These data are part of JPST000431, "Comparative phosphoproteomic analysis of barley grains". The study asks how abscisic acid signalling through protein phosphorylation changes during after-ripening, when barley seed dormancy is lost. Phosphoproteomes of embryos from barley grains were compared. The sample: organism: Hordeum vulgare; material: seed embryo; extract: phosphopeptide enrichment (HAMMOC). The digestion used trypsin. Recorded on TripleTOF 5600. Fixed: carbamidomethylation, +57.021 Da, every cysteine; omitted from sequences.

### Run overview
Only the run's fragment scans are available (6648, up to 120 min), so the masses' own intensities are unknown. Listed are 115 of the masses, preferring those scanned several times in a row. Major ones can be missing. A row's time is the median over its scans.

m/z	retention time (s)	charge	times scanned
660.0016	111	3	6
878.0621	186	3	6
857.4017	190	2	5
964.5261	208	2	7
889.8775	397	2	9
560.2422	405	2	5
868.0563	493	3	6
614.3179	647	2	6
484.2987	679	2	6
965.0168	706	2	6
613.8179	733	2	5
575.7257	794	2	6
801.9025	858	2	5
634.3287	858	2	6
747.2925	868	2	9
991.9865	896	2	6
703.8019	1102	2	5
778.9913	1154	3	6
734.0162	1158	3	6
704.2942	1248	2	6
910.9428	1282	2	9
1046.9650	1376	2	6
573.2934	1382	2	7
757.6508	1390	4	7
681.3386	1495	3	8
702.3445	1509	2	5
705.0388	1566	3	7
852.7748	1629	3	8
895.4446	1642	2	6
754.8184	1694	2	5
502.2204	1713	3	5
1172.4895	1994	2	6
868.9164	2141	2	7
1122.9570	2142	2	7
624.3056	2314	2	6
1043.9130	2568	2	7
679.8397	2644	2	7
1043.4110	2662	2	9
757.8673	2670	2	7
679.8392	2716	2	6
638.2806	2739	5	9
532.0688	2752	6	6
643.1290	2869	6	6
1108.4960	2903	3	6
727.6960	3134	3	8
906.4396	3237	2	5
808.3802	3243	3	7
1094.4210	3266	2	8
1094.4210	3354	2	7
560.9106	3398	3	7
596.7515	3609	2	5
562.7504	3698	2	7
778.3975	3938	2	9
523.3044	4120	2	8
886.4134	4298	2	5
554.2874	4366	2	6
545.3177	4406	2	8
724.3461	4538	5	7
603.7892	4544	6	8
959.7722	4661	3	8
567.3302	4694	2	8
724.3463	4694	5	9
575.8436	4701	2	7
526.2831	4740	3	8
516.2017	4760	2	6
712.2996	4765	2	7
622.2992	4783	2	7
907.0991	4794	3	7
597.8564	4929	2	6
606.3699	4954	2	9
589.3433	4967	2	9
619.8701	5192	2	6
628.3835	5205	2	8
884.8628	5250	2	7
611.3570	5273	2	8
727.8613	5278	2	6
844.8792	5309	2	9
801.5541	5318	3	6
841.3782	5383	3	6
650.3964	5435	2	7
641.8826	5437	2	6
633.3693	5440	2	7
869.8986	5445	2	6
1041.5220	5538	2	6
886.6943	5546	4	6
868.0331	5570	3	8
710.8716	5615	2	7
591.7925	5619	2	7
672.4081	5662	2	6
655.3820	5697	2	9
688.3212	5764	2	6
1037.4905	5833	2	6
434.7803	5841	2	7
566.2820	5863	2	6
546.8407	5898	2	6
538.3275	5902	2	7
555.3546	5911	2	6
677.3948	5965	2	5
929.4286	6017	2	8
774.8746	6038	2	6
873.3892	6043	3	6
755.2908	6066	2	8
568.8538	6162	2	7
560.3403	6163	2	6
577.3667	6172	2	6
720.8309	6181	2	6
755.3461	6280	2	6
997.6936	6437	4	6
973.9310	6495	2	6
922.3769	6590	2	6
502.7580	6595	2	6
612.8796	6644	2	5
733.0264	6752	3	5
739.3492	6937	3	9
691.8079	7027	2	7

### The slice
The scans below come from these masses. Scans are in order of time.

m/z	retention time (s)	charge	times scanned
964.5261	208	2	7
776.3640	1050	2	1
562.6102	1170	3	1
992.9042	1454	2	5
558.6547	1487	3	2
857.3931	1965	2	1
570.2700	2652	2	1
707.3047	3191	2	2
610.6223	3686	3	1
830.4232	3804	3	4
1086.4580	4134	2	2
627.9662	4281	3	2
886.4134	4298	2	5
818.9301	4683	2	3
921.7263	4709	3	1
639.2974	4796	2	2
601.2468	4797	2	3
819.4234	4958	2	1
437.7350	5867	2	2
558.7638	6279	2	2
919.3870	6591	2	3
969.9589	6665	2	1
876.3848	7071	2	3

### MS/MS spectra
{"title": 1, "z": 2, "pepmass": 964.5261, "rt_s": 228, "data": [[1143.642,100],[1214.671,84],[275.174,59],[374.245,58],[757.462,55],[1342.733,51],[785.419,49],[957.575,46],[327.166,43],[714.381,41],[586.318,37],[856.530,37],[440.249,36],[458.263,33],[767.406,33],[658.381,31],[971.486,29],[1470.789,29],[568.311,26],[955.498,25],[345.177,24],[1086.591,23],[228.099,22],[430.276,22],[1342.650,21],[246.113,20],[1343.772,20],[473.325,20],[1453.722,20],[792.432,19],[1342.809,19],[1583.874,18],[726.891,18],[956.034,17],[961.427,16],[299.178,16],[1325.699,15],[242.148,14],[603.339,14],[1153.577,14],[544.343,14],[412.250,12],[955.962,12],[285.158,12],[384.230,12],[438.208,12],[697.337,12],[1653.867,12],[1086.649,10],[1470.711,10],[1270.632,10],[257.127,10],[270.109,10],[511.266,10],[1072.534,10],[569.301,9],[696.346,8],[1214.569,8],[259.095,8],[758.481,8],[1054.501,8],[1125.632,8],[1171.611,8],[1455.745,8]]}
Sequence: TGSVLQQAGETVVNAVVGAK
Confidence: almost certain
Fragment annotation:
228.099  b3-18
246.113  b3
257.127  int(QQ)
275.174  y3
285.158  int(VNA)
327.166  b4-18
345.177  b4
374.245  y4
440.249  b5-18
458.263  b5
544.343  y6
568.311  b6-18
569.301  b6-17
586.318  b6
658.381  y7
714.381  b7
726.891  y15-18^2+
757.462  y8
767.406  b8-18
785.419  b8
792.432  y16^2+
856.530  y9
957.575  y10
971.486  b10
1054.501  b11-18
1072.534  b11
1125.632  y12-18
1143.642  y12
1153.577  b12-18
1171.611  b12
1214.671  y13
1325.699  y14-17
1342.733  y14
1455.745  b15
1470.789  y15
1583.874  y16
1653.867  b17

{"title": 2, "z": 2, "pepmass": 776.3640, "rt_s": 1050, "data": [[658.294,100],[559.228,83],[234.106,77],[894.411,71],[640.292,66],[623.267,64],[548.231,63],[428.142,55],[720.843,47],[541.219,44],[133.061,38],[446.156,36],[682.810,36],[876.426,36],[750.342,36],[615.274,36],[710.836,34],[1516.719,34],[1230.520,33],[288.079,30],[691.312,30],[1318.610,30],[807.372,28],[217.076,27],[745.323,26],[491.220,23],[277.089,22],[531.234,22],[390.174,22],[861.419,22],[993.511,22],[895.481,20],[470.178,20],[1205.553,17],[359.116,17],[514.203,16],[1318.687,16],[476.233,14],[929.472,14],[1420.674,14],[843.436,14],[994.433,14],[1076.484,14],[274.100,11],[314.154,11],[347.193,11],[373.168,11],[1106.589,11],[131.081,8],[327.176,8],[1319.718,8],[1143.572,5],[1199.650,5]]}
Sequence: SADGDIVSAIM[Oxidation]ELTN
Confidence: almost certain
Fragment annotation:
131.081  a2
133.061  y1
217.076  y2-17
234.106  y2
274.100  b3
288.079  int(DGD)
347.193  y3
359.116  int(ADGD)
428.142  b5-18
446.156  b5
476.233  y4
531.234  a6
541.219  b6-18
559.228  b6
623.267  y5
640.292  b7-18
658.294  b7
745.323  b8
807.372  y7
876.426  y8-18
894.411  y8
929.472  b10
993.511  y9
1076.484  b11
1106.589  y10
1205.553  b12
1318.610  b13

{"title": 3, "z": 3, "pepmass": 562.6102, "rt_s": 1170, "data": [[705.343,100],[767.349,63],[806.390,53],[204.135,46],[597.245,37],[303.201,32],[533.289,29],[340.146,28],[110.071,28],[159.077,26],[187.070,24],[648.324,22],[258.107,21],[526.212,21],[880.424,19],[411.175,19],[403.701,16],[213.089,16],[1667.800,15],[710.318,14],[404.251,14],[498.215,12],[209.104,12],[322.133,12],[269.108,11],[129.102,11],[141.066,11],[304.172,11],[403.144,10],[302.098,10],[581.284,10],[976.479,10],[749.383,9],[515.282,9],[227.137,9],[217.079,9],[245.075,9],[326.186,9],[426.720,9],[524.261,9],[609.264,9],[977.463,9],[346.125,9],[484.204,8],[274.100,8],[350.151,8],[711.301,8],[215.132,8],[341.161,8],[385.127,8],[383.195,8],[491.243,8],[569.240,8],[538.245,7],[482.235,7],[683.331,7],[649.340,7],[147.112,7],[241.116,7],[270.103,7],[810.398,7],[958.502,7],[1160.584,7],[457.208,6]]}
Sequence: DAAMHALGLTGDQ[Deamidated]TVGK
Confidence: almost certain
Fragment annotation:
110.071  H immonium
129.102  y1-18
147.112  y1
159.077  a2
187.070  b2
204.135  y2
209.104  int(HA)
217.079  int(DQ[Deamidated]-28)
245.075  int(DQ[Deamidated])
258.107  b3
269.108  int(MH)
302.098  int(GDQ[Deamidated])
303.201  y3
346.125  int(DQ[Deamidated]T)
403.144  int(TGDQ[Deamidated])
403.701  y8^2+
404.251  y4
482.235  b10-18^2+
491.243  b10^2+
498.215  a5
515.282  y5-18
526.212  b5
533.289  y5
597.245  b6
648.324  y6
649.340  y13^2+
705.343  y7
710.318  b7
767.349  b8
806.390  y8
880.424  b9
958.502  y10-18
976.479  y10

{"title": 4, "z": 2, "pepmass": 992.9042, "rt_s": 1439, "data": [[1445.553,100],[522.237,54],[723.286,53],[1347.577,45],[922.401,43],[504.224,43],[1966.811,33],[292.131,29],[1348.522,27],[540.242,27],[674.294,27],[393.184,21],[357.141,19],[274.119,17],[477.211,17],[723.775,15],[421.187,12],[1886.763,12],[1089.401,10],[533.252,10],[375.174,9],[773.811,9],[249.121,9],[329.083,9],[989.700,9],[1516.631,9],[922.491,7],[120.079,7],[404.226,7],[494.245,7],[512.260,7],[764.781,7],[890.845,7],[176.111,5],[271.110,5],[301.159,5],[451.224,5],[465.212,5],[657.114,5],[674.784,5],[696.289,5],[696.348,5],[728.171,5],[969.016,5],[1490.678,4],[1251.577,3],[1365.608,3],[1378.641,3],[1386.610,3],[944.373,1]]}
Sequence: FGSFTPGSDS[Phospho]PEYEQTR
Confidence: more likely than not
Lower-ranked matches: FGSFTPGS[Phospho]DSPEYEQTR, less likely
Localization is not certain.
Fragment annotation, assuming the first:
120.079  F immonium
274.119  b3-18
292.131  b3
357.141  int(PGSD)
404.226  y3
421.187  b4-18
522.237  b5-18
540.242  b5
674.294  y12-98^2+
723.286  y12^2+
773.811  y13^2+
890.845  y15^2+
1347.577  y12-98
1348.522  y11
1445.553  y12

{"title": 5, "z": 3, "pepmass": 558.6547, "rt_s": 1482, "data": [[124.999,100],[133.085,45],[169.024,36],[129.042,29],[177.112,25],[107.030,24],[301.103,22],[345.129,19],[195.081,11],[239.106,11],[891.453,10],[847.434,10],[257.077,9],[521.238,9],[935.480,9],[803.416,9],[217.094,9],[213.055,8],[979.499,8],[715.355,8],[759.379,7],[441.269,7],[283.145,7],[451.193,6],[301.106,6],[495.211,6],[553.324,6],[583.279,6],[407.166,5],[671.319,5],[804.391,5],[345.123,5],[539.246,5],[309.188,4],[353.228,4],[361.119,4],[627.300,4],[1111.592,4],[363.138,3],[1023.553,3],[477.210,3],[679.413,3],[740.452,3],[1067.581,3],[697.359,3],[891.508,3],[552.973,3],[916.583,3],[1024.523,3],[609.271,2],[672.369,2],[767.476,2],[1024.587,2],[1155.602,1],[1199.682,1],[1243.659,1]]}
Sequence: no peptide assigned

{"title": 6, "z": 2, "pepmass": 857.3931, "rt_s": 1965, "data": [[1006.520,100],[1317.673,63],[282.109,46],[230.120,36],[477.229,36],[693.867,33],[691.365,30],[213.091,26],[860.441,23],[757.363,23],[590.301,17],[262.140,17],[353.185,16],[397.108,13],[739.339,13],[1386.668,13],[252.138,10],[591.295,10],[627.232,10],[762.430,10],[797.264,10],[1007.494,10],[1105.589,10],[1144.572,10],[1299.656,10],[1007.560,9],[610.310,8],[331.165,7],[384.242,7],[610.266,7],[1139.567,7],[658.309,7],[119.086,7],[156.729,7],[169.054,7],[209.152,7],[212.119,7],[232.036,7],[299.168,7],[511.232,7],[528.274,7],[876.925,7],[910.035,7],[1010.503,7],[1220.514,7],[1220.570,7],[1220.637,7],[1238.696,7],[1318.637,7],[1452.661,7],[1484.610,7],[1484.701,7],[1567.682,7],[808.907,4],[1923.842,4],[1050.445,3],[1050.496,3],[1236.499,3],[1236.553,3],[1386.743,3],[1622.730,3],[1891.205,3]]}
Sequence: TQS[Phospho]PDVFPATISQDK
Confidence: almost certain
Fragment annotation:
213.091  b2-17
262.140  y2
397.108  b3
477.229  y4
691.365  y6
757.363  b7-98
1006.520  y9
1105.589  y10
1139.567  b11-98
1220.514  b11-17
1220.637  y11
1299.656  y12-18
1317.673  y12
1386.668  y13-98
1452.661  b13
1567.682  b14

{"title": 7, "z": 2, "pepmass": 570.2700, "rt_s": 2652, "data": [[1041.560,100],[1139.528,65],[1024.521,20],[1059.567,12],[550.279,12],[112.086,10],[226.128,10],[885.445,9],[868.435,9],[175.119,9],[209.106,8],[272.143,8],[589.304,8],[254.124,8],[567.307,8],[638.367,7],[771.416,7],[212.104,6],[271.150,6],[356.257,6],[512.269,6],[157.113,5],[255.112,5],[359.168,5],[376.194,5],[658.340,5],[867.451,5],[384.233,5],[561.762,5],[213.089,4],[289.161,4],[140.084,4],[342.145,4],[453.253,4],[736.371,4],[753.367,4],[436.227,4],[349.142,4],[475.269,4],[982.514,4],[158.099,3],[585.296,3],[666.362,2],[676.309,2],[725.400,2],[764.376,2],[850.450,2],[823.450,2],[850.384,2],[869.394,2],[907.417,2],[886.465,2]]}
Sequence: RNLS[Phospho]NVSNR
Confidence: almost certain
Fragment annotation:
112.086  R-17 immonium
175.119  y1
254.124  b2-17
271.150  b2
289.161  y2
359.168  y3-17
376.194  y3
384.233  b3
453.253  b4-98
475.269  y4
561.762  p-17^2+
567.307  b5-98
589.304  y5
666.362  b6-98
771.416  y7-98
867.451  b8-98
869.394  y7
885.445  y8-98
1139.528  p

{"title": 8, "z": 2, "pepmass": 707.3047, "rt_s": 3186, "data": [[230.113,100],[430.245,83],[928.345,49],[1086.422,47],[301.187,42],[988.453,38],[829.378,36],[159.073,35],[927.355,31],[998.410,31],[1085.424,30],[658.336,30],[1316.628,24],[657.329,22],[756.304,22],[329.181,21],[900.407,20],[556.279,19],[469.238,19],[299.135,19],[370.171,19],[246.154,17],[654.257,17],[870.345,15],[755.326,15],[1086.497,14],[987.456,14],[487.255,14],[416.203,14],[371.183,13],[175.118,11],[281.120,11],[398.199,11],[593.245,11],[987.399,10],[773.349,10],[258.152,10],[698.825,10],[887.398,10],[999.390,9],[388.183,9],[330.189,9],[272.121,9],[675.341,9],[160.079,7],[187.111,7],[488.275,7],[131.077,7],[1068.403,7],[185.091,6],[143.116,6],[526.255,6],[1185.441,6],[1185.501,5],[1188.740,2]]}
Sequence: TGAVSAGDTGS[Phospho]PSAR
Confidence: highly likely
Lower-ranked matches: TGAVSAGDTGSPS[Phospho]AR, less likely
Localization is not certain.
Fragment annotation, assuming the first:
159.073  b2
175.118  y1
185.091  int(PS)
230.113  b3
246.154  y2
301.187  a4
329.181  b4
398.199  b5-18
430.245  y4
469.238  b6-18
487.255  b6
526.255  b7-18
556.279  y6-98
654.257  y6
657.329  y7-98
829.378  y9-98
870.345  y8
900.407  y10-98
927.355  y9
987.456  y11-98
998.410  y10
1068.403  y11-17
1085.424  y11
1086.497  y12-98

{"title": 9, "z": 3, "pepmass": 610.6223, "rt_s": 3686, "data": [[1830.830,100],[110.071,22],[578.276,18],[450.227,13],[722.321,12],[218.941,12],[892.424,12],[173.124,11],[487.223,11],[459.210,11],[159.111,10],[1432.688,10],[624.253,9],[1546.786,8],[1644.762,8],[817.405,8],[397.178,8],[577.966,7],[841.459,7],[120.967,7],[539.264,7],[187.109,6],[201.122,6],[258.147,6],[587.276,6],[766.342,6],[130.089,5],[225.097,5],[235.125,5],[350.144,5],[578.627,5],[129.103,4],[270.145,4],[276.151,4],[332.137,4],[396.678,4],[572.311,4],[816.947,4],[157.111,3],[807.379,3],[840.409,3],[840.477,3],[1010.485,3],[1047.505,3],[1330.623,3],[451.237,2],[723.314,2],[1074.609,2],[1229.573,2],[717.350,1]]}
Sequence: VSLSVERS[Phospho]PHAHSSEK
Confidence: highly likely
Fragment annotation:
110.071  H immonium
129.103  y1-18
130.089  y1-17
159.111  a2
187.109  b2
258.147  y2-18
276.151  y2
450.227  y4
577.966  p-98^3+
587.276  y5
722.321  y12^2+
892.424  y8
1432.688  y13-98

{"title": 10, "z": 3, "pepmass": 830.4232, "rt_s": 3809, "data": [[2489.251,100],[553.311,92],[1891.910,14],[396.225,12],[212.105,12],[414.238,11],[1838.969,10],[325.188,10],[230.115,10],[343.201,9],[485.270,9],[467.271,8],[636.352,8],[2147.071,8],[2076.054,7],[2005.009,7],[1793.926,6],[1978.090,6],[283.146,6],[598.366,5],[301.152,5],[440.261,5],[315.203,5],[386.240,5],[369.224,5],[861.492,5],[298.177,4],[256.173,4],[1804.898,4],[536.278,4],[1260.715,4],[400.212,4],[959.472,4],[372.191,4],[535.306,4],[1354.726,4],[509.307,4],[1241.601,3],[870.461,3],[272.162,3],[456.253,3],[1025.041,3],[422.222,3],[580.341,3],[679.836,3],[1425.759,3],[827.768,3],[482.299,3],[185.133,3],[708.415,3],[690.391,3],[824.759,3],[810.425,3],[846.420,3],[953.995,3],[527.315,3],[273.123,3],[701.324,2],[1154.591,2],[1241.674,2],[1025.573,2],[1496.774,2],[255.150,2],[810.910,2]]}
Sequence: ASALAALSNAFNPSSKPKT[Phospho]PPPSR
Confidence: highly likely
Fragment annotation:
212.105  b3-18
230.115  b3
272.162  int(SAL)
315.203  a4
325.188  b4-18
343.201  b4
386.240  a5
396.225  b5-18
414.238  b5
456.253  y4
485.270  b6
535.306  y5-18
536.278  y5-17
553.311  y5
580.341  b7-18
598.366  b7
636.352  y6-98
679.836  y12^2+
824.759  p-17^3+
861.492  y8-98
870.461  b10
953.995  y18-98^2+
959.472  y8
1025.041  y20-98^2+
1260.715  y12-98
1793.926  y17-98
1804.898  y16
1838.969  b19-98
1891.910  y17
2005.009  y18
2076.054  y19
2147.071  y20
2489.251  p

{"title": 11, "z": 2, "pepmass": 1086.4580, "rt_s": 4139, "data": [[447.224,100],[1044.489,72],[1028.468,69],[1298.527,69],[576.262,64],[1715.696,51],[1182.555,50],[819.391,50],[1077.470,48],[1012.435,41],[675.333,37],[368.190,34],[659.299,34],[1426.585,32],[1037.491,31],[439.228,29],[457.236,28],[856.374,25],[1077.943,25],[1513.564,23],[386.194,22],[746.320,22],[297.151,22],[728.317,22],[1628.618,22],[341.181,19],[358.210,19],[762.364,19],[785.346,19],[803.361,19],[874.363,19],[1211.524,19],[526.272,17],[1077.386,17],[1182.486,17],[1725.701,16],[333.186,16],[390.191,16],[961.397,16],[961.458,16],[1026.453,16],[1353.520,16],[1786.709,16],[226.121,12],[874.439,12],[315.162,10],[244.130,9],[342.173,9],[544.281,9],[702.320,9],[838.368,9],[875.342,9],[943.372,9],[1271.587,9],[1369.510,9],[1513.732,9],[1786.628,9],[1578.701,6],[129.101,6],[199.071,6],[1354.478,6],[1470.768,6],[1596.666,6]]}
Sequence: ATAAAASDSGASS[Phospho]PQGSVEGGGEK
Confidence: highly likely
Lower-ranked matches: ATAAAASDSGAS[Phospho]SPQGSVEGGGEK, less likely
Localization is not certain.
Fragment annotation, assuming the first:
129.101  y1-18
226.121  b3-18
244.130  b3
297.151  b4-18
315.162  b4
368.190  b5-18
390.191  y4
439.228  b6-18
447.224  y5
457.236  b6
526.272  b7-18
544.281  b7
576.262  y6
659.299  b8
675.333  y7
728.317  b9-18
746.320  b9
762.364  y8
785.346  b10-18
803.361  b10
819.391  y9
856.374  b11-18
1044.489  y11
1077.470  p-18^2+
1077.943  p-17^2+
1271.587  y14-98
1298.527  y13
1353.520  b15
1426.585  y15
1596.666  b18
1628.618  y17
1715.696  y18
1725.701  b19
1786.709  y19

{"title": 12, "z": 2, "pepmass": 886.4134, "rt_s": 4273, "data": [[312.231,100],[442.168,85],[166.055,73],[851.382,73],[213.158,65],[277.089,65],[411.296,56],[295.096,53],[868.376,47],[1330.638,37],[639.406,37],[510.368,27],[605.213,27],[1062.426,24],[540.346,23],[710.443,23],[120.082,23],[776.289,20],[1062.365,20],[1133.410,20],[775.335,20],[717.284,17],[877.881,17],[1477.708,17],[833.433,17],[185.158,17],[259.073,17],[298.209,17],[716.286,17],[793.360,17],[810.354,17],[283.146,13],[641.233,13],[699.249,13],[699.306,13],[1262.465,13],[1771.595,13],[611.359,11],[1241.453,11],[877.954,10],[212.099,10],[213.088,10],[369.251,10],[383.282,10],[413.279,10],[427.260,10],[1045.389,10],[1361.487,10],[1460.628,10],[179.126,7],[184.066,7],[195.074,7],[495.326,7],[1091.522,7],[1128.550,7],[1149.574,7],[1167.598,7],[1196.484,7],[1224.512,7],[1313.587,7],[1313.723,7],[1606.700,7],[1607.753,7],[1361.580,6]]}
Sequence: IVVVVEAGNDGNYFEM[Oxidation]
Confidence: almost certain
Fragment annotation:
120.082  F immonium
166.055  y1
213.158  b2
277.089  y2-18
295.096  y2
312.231  b3
411.296  b4
442.168  y3
510.368  b5
639.406  b6
710.443  b7
776.289  y6
1062.365  y9
1133.410  y10
1149.574  b12-18
1167.598  b12
1262.465  y11
1330.638  b13
1460.628  y13
1477.708  b14

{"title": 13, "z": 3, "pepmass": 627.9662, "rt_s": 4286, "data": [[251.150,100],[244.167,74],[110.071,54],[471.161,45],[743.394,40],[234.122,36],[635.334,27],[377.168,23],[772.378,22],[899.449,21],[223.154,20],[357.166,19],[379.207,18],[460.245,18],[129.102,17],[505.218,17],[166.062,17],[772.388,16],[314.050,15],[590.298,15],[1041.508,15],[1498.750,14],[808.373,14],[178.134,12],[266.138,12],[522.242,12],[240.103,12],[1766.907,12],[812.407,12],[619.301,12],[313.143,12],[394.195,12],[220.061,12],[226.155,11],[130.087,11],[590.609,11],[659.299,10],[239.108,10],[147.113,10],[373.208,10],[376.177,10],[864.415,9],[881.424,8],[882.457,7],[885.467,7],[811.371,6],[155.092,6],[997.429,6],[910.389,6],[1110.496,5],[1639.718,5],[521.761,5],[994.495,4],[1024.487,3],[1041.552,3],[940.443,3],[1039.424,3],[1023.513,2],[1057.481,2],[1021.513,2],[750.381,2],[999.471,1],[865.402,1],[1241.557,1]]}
Sequence: LHQQQHLSS[Phospho]PSVSEPK
Confidence: highly likely
Fragment annotation:
110.071  H immonium
129.102  y1-18
130.087  y1-17
147.113  y1
223.154  a2
226.155  y2-18
244.167  y2
251.150  b2
373.208  y3
379.207  b3
460.245  y4
522.242  int(HQQQ)
635.334  b5
743.394  y7
772.388  b6
812.407  y8-98
885.467  b7
899.449  y9-98
910.389  y8
997.429  y9
1041.508  b9-98
1110.496  y10

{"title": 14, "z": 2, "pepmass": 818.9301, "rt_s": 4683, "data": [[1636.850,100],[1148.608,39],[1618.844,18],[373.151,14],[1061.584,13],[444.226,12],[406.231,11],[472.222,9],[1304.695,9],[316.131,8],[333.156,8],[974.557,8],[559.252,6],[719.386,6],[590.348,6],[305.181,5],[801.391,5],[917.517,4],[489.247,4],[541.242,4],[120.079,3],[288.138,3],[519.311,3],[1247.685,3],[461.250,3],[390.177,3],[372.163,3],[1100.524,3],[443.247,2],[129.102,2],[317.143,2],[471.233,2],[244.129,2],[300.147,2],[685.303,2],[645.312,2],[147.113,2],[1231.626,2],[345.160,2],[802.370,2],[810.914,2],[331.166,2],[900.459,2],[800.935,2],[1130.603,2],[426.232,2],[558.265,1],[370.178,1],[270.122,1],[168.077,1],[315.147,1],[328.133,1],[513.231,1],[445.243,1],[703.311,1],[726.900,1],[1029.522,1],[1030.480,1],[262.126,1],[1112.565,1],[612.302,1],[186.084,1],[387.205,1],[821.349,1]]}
Sequence: QGFGVSSGVVEAITSAK
Confidence: almost certain
Fragment annotation:
120.079  F immonium
129.102  y1-18
147.113  y1
168.077  b2-18
186.084  b2
244.129  int(GVS)
305.181  y3
315.147  b3-18
316.131  b3-17
333.156  b3
372.163  b4-18
373.151  b4-17
390.177  b4
406.231  y4
461.250  a5
471.233  b5-18
472.222  b5-17
489.247  b5
519.311  y5
558.265  b6-18
559.252  b6-17
590.348  y6
703.311  b8-17
719.386  y7
801.391  b9-18
802.370  b9-17
900.459  b10-18
917.517  y9
974.557  y10
1030.480  b11-17
1061.584  y11
1100.524  b12-18
1130.603  y12-18
1148.608  y12
1231.626  b13
1247.685  y13
1304.695  y14
1636.850  p

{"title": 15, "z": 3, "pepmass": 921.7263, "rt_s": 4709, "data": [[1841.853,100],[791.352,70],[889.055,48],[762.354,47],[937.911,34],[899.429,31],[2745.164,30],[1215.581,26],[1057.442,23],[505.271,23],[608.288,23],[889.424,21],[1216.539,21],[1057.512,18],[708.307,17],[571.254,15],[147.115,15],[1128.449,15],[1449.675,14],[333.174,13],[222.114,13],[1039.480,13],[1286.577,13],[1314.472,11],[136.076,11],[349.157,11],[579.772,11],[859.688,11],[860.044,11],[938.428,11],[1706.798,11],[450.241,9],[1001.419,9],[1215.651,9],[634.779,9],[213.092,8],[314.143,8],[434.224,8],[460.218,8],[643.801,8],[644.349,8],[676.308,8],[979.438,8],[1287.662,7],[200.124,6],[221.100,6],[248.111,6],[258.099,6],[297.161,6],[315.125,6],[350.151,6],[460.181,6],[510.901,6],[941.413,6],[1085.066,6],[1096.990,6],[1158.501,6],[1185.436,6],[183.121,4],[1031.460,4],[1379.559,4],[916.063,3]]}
Sequence: DAAGQQHT[Phospho]PAAGEYAGTGTHGAEATGEK
Confidence: almost certain
Fragment annotation:
136.076  Y immonium
147.115  y1
315.125  b4
333.174  y3
434.224  y4
505.271  y5
571.254  b6
579.772  y12^2+
608.288  y13^2+
643.801  y14^2+
708.307  b7
762.354  y8
791.352  b8-98
889.055  p-98^3+
899.429  y9
916.063  p-17^3+
979.438  y21-98^2+
1001.419  b20^2+
1039.480  y11-18
1128.449  b11
1215.581  y13
1216.539  b13-98
1286.577  y14
1449.675  y15

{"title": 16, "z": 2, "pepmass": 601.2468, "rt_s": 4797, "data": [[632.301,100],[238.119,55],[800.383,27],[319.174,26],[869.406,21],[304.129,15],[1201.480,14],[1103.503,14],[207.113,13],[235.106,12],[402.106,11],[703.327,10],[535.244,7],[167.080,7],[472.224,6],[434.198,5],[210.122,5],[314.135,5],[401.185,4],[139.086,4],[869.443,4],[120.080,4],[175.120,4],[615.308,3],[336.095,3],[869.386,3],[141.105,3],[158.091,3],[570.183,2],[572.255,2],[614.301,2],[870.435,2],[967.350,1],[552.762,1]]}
Sequence: SFS[Phospho]PAPTDSGR
Confidence: almost certain
Fragment annotation:
120.080  F immonium
158.091  y1-17
175.120  y1
207.113  a2
235.106  b2
304.129  b3-98
314.135  int(PTD)
319.174  y3
336.095  int(S[Phospho]PA)
401.185  b4-98
402.106  b3
434.198  y4
472.224  b5-98
535.244  y5
614.301  y6-18
632.301  y6
703.327  y7
800.383  y8
869.406  y9-98
1201.480  p

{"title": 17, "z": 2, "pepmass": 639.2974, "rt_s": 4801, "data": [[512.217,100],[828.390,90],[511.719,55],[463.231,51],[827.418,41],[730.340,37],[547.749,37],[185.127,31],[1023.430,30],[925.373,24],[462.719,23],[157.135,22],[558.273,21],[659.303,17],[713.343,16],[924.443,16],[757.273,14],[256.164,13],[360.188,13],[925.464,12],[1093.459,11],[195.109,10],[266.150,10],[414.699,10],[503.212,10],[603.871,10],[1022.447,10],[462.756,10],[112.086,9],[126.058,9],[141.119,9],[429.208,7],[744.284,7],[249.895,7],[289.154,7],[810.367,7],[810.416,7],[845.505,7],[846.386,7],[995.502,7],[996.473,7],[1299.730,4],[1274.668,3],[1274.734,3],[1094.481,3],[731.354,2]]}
Sequence: AIAPPATES[Phospho]AGGR
Confidence: highly likely
Lower-ranked matches: AIAPPAT[Phospho]ESAGGR, less likely
Localization is not certain.
Fragment annotation, assuming the first:
112.086  R-17 immonium
157.135  a2
185.127  b2
256.164  b3
266.150  int(APP)
289.154  y3
462.719  y10-98^2+
511.719  y10^2+
659.303  y7-98
730.340  y8-98
757.273  y7
924.443  y10-98
925.373  y9
1093.459  y11

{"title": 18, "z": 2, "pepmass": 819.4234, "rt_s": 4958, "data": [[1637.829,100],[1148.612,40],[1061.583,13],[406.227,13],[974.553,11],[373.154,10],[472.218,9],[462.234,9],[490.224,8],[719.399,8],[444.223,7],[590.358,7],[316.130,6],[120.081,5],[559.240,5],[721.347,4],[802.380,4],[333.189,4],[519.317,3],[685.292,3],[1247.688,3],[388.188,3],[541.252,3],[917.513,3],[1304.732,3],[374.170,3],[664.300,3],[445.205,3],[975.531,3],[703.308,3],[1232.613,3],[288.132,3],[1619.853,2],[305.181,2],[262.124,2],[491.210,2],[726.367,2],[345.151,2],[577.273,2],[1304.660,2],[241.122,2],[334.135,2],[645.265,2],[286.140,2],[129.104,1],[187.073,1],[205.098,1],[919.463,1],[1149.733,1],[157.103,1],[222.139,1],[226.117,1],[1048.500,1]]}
Against scan 14, the neutral mass is about 0.99 Da heavier. The peaks in common include that scan's y5, y6, y7, y9, y10, y11, y12 and y13. Moved by the same mass: that scan's b2 to 187.073, b3 to 334.135, b5 to 490.224, b13 to 1232.613.
Sequence: Q[Deamidated]GFGVSSGVVEAITSAK
Confidence: almost certain
Fragment annotation:
120.081  F immonium
129.104  y1-18
187.073  b2
205.098  int(GF)
305.181  y3
316.130  b3-18
334.135  b3
373.154  b4-18
406.227  y4
462.234  a5
472.218  b5-18
490.224  b5
519.317  y5
559.240  b6-18
577.273  b6
590.358  y6
664.300  b7
703.308  b8-18
719.399  y7
802.380  b9-18
917.513  y9
919.463  b10
974.553  y10
1048.500  b11
1061.583  y11
1148.612  y12
1232.613  b13
1247.688  y13
1304.732  y14

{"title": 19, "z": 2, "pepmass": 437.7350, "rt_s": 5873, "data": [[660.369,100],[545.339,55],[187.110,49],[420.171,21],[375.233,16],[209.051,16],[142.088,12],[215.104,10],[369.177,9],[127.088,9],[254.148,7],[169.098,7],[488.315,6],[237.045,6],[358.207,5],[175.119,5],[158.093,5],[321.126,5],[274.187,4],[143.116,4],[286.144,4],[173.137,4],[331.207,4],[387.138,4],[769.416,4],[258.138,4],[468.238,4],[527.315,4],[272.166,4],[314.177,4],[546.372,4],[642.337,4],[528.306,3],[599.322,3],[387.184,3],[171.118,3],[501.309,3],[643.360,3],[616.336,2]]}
Sequence: DVDGITVR
Confidence: almost certain
Fragment annotation:
158.093  y1-17
175.119  y1
187.110  a2
215.104  b2
274.187  y2
358.207  y3-17
375.233  y3
387.184  int(DGIT)
488.315  y4
528.306  y5-17
545.339  y5
660.369  y6

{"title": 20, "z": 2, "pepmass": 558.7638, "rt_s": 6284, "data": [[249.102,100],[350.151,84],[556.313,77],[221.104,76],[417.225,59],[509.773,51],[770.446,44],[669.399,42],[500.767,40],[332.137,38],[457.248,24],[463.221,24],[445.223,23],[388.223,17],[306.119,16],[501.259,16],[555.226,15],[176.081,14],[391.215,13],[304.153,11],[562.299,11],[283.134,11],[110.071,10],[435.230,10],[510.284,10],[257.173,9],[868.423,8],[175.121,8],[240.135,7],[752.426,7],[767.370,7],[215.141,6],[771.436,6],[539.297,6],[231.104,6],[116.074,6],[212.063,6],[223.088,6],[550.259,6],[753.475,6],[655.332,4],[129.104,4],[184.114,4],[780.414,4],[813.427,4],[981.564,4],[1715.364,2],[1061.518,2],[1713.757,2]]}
Sequence: [Gln->pyro-Glu]-QHTLVS[Phospho]GGVR
Confidence: almost certain
Fragment annotation:
110.071  H immonium
175.121  y1
221.104  a2
249.102  b2
332.137  b3-18
350.151  b3
388.223  y4
435.230  a4
445.223  b4-18
457.248  y5-98
463.221  b4
509.773  p-98^2+
550.259  p-17^2+
555.226  y5
556.313  y6-98
562.299  b5
669.399  y7-98
767.370  y7
770.446  y8-98
868.423  y8

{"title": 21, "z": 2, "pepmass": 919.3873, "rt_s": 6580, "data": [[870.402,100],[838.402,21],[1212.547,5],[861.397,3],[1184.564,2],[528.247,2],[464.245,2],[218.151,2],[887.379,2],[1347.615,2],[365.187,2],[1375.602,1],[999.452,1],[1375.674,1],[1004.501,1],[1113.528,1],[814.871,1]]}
Sequence: [Acetyl]-S[Phospho]TAEATREENVYM[Oxidation]AK
Confidence: about even
Lower-ranked matches: [Acetyl]-STAEAT[Phospho]REENVYM[Oxidation]AK, less likely; [Acetyl]-ST[Phospho]AEATREENVYM[Oxidation]AK, less likely
Localization is not certain.
Fragment annotation, assuming the first:
218.151  y2
365.187  y3
528.247  y4
814.871  y14^2+
870.402  y7
999.452  y8
1212.547  b11-98
1375.602  b12-98

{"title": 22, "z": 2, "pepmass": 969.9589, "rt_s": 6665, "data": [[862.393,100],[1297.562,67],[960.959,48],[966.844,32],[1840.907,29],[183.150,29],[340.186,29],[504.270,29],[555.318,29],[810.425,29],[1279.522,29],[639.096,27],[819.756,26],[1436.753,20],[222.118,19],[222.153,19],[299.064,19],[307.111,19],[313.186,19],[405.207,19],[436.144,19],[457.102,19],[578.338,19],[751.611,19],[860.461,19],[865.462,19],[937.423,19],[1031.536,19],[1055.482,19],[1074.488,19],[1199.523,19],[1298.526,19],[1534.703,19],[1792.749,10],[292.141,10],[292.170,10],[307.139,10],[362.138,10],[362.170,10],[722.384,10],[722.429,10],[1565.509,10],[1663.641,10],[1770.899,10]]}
Sequence: SKPIESPAPS[Phospho]PTYVEEK
Confidence: about even
Lower-ranked matches: SKPIESPAPSPTY[Phospho]VEEK, about even
Localization is not certain.
Fragment annotation, assuming the first:
313.186  b3
340.186  int(PIE)
362.170  int(PTY)
504.270  y4
555.318  b5
722.384  b7-17
810.425  b8
862.393  y15^2+
960.959  p-18^2+
1074.488  b10
1297.562  y11
1436.753  b14-98
1534.703  b14

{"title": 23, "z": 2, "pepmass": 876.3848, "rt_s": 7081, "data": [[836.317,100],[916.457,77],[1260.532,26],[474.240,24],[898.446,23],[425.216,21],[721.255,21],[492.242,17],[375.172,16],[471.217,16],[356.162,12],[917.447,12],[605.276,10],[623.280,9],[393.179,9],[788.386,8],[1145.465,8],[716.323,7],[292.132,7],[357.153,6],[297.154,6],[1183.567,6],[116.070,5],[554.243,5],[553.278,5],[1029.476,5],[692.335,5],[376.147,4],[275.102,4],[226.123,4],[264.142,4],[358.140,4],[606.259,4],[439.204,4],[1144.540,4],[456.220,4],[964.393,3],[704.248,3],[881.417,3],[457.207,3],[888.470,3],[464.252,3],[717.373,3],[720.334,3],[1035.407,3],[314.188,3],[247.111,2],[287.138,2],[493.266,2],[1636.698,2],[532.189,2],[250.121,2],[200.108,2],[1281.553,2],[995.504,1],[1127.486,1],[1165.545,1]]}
Sequence: QYTVPQAQPST[Phospho]PSGNP
Confidence: about even
Lower-ranked matches: QYTVPQAQPS[Phospho]TPSGNP, less likely
Localization is not certain.
Fragment annotation, assuming the first:
116.070  y1
275.102  b2-17
287.138  y3
292.132  b2
297.154  int(PQA)
356.162  y4-18
375.172  b3-18
376.147  b3-17
393.179  b3
425.216  int(PQAQ)
464.252  a4
471.217  y5
474.240  b4-18
492.242  b4
721.255  y7-18
788.386  b7
836.317  y8
898.446  b8-18
916.457  b8
964.393  y9
995.504  b9-18
1035.407  y10
1145.465  y11-18
1183.567  b11-98
1260.532  y12
1281.553  b11
1636.698  b15

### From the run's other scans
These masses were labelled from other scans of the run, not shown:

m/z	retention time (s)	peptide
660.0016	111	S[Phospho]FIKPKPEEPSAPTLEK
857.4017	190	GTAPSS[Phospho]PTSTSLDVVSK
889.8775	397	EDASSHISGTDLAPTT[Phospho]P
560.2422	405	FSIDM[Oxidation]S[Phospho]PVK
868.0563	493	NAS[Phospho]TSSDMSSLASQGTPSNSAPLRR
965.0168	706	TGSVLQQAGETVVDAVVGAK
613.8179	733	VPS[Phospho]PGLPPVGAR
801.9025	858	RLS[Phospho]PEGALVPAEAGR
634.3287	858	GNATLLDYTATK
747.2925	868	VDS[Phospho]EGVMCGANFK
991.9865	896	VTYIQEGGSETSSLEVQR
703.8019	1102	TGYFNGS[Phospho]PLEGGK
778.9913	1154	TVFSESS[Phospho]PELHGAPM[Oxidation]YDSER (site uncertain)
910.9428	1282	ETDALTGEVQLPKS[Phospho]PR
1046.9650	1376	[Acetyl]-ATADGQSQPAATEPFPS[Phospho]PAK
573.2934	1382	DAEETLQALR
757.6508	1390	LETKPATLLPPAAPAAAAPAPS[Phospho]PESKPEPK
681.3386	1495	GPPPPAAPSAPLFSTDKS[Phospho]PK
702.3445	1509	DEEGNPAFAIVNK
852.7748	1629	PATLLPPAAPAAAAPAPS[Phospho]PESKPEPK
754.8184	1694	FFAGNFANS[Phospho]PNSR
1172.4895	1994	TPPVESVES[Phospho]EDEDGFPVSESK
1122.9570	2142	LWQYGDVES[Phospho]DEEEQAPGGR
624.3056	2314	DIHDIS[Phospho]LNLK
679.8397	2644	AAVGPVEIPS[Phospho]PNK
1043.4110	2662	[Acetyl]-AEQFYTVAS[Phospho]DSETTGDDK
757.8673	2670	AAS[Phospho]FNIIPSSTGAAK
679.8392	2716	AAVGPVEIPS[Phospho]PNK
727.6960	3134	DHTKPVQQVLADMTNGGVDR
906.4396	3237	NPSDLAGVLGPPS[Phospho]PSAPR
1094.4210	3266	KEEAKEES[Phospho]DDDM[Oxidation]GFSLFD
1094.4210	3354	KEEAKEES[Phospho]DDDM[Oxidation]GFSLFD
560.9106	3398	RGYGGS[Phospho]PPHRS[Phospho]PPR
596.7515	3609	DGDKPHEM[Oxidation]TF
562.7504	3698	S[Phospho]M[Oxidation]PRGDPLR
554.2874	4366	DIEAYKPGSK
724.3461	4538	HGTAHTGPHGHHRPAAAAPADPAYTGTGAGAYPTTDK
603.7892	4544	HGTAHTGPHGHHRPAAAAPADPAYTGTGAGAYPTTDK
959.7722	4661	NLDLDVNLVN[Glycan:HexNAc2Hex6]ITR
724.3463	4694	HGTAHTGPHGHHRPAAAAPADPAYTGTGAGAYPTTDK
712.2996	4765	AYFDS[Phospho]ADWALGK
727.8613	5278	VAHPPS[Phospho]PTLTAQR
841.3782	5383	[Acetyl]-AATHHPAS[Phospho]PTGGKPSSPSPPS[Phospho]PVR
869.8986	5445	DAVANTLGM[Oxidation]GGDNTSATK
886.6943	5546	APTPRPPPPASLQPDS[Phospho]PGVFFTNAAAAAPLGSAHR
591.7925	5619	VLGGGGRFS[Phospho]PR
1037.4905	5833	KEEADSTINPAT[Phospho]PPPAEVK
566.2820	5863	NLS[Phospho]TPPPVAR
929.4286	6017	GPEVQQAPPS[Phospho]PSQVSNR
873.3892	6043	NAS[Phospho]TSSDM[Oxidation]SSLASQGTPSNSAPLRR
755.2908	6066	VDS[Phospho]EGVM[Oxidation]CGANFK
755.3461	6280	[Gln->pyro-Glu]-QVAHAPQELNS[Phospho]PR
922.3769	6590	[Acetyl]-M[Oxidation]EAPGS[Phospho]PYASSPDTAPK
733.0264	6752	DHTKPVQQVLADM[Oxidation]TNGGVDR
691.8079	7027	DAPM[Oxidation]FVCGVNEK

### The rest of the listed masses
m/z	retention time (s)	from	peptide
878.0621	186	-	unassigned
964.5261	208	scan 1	TGSVLQQAGETVVNAVVGAK
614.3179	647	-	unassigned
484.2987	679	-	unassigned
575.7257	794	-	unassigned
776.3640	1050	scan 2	SADGDIVSAIM[Oxidation]ELTN
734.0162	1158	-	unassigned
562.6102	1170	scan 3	DAAMHALGLTGDQ[Deamidated]TVGK
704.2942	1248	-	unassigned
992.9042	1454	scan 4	FGSFTPGSDS[Phospho]PEYEQTR (site uncertain)
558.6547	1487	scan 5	likely an ethoxylated polymer, in a series with steps of C2H4O
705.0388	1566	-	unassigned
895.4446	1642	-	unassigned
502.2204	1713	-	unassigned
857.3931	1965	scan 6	TQS[Phospho]PDVFPATISQDK
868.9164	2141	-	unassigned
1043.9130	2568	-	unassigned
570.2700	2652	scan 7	RNLS[Phospho]NVSNR
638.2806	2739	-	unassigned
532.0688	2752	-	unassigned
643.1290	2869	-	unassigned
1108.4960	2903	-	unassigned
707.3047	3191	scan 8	TGAVSAGDTGS[Phospho]PSAR (site uncertain)
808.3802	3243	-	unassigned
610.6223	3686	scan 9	VSLSVERS[Phospho]PHAHSSEK
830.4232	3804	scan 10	ASALAALSNAFNPSSKPKT[Phospho]PPPSR
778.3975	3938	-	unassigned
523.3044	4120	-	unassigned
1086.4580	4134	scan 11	ATAAAASDSGASS[Phospho]PQGSVEGGGEK (site uncertain)
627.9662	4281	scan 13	LHQQQHLSS[Phospho]PSVSEPK
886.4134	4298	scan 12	IVVVVEAGNDGNYFEM[Oxidation]
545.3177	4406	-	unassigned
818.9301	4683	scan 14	QGFGVSSGVVEAITSAK
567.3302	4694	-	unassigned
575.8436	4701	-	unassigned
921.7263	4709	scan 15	DAAGQQHT[Phospho]PAAGEYAGTGTHGAEATGEK
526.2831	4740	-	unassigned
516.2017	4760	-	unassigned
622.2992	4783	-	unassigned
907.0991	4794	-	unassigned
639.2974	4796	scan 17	AIAPPATES[Phospho]AGGR (site uncertain)
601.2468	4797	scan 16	SFS[Phospho]PAPTDSGR
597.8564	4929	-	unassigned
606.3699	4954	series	likely an ethoxylated polymer, in a series with steps of C2H4O
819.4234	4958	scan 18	Q[Deamidated]GFGVSSGVVEAITSAK
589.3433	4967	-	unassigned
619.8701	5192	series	likely an ethoxylated polymer, in a series with steps of C2H4O
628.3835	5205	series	likely an ethoxylated polymer, in a series with steps of C2H4O
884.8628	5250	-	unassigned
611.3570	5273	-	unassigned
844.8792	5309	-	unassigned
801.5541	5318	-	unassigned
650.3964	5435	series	likely an ethoxylated polymer, in a series with steps of C2H4O
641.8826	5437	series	likely an ethoxylated polymer, in a series with steps of C2H4O
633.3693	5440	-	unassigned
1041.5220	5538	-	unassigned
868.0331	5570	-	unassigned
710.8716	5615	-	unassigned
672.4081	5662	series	likely an ethoxylated polymer, in a series with steps of C2H4O
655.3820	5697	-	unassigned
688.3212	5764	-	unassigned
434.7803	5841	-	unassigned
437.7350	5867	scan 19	DVDGITVR
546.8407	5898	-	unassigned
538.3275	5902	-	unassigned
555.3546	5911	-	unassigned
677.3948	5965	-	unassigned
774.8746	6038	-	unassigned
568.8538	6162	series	likely an ethoxylated polymer, in a series with steps of C2H4O
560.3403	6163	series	likely an ethoxylated polymer, in a series with steps of C2H4O
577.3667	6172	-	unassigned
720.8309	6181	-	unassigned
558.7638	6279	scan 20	[Gln->pyro-Glu]-QHTLVS[Phospho]GGVR
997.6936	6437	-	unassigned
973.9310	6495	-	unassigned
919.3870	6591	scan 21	[Acetyl]-S[Phospho]TAEATREENVYM[Oxidation]AK (site uncertain)
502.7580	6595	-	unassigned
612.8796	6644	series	likely an ethoxylated polymer, in a series with steps of C2H4O
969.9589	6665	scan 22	SKPIESPAPS[Phospho]PTYVEEK (site uncertain)
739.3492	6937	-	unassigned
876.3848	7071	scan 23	QYTVPQAQPST[Phospho]PSGNP (site uncertain)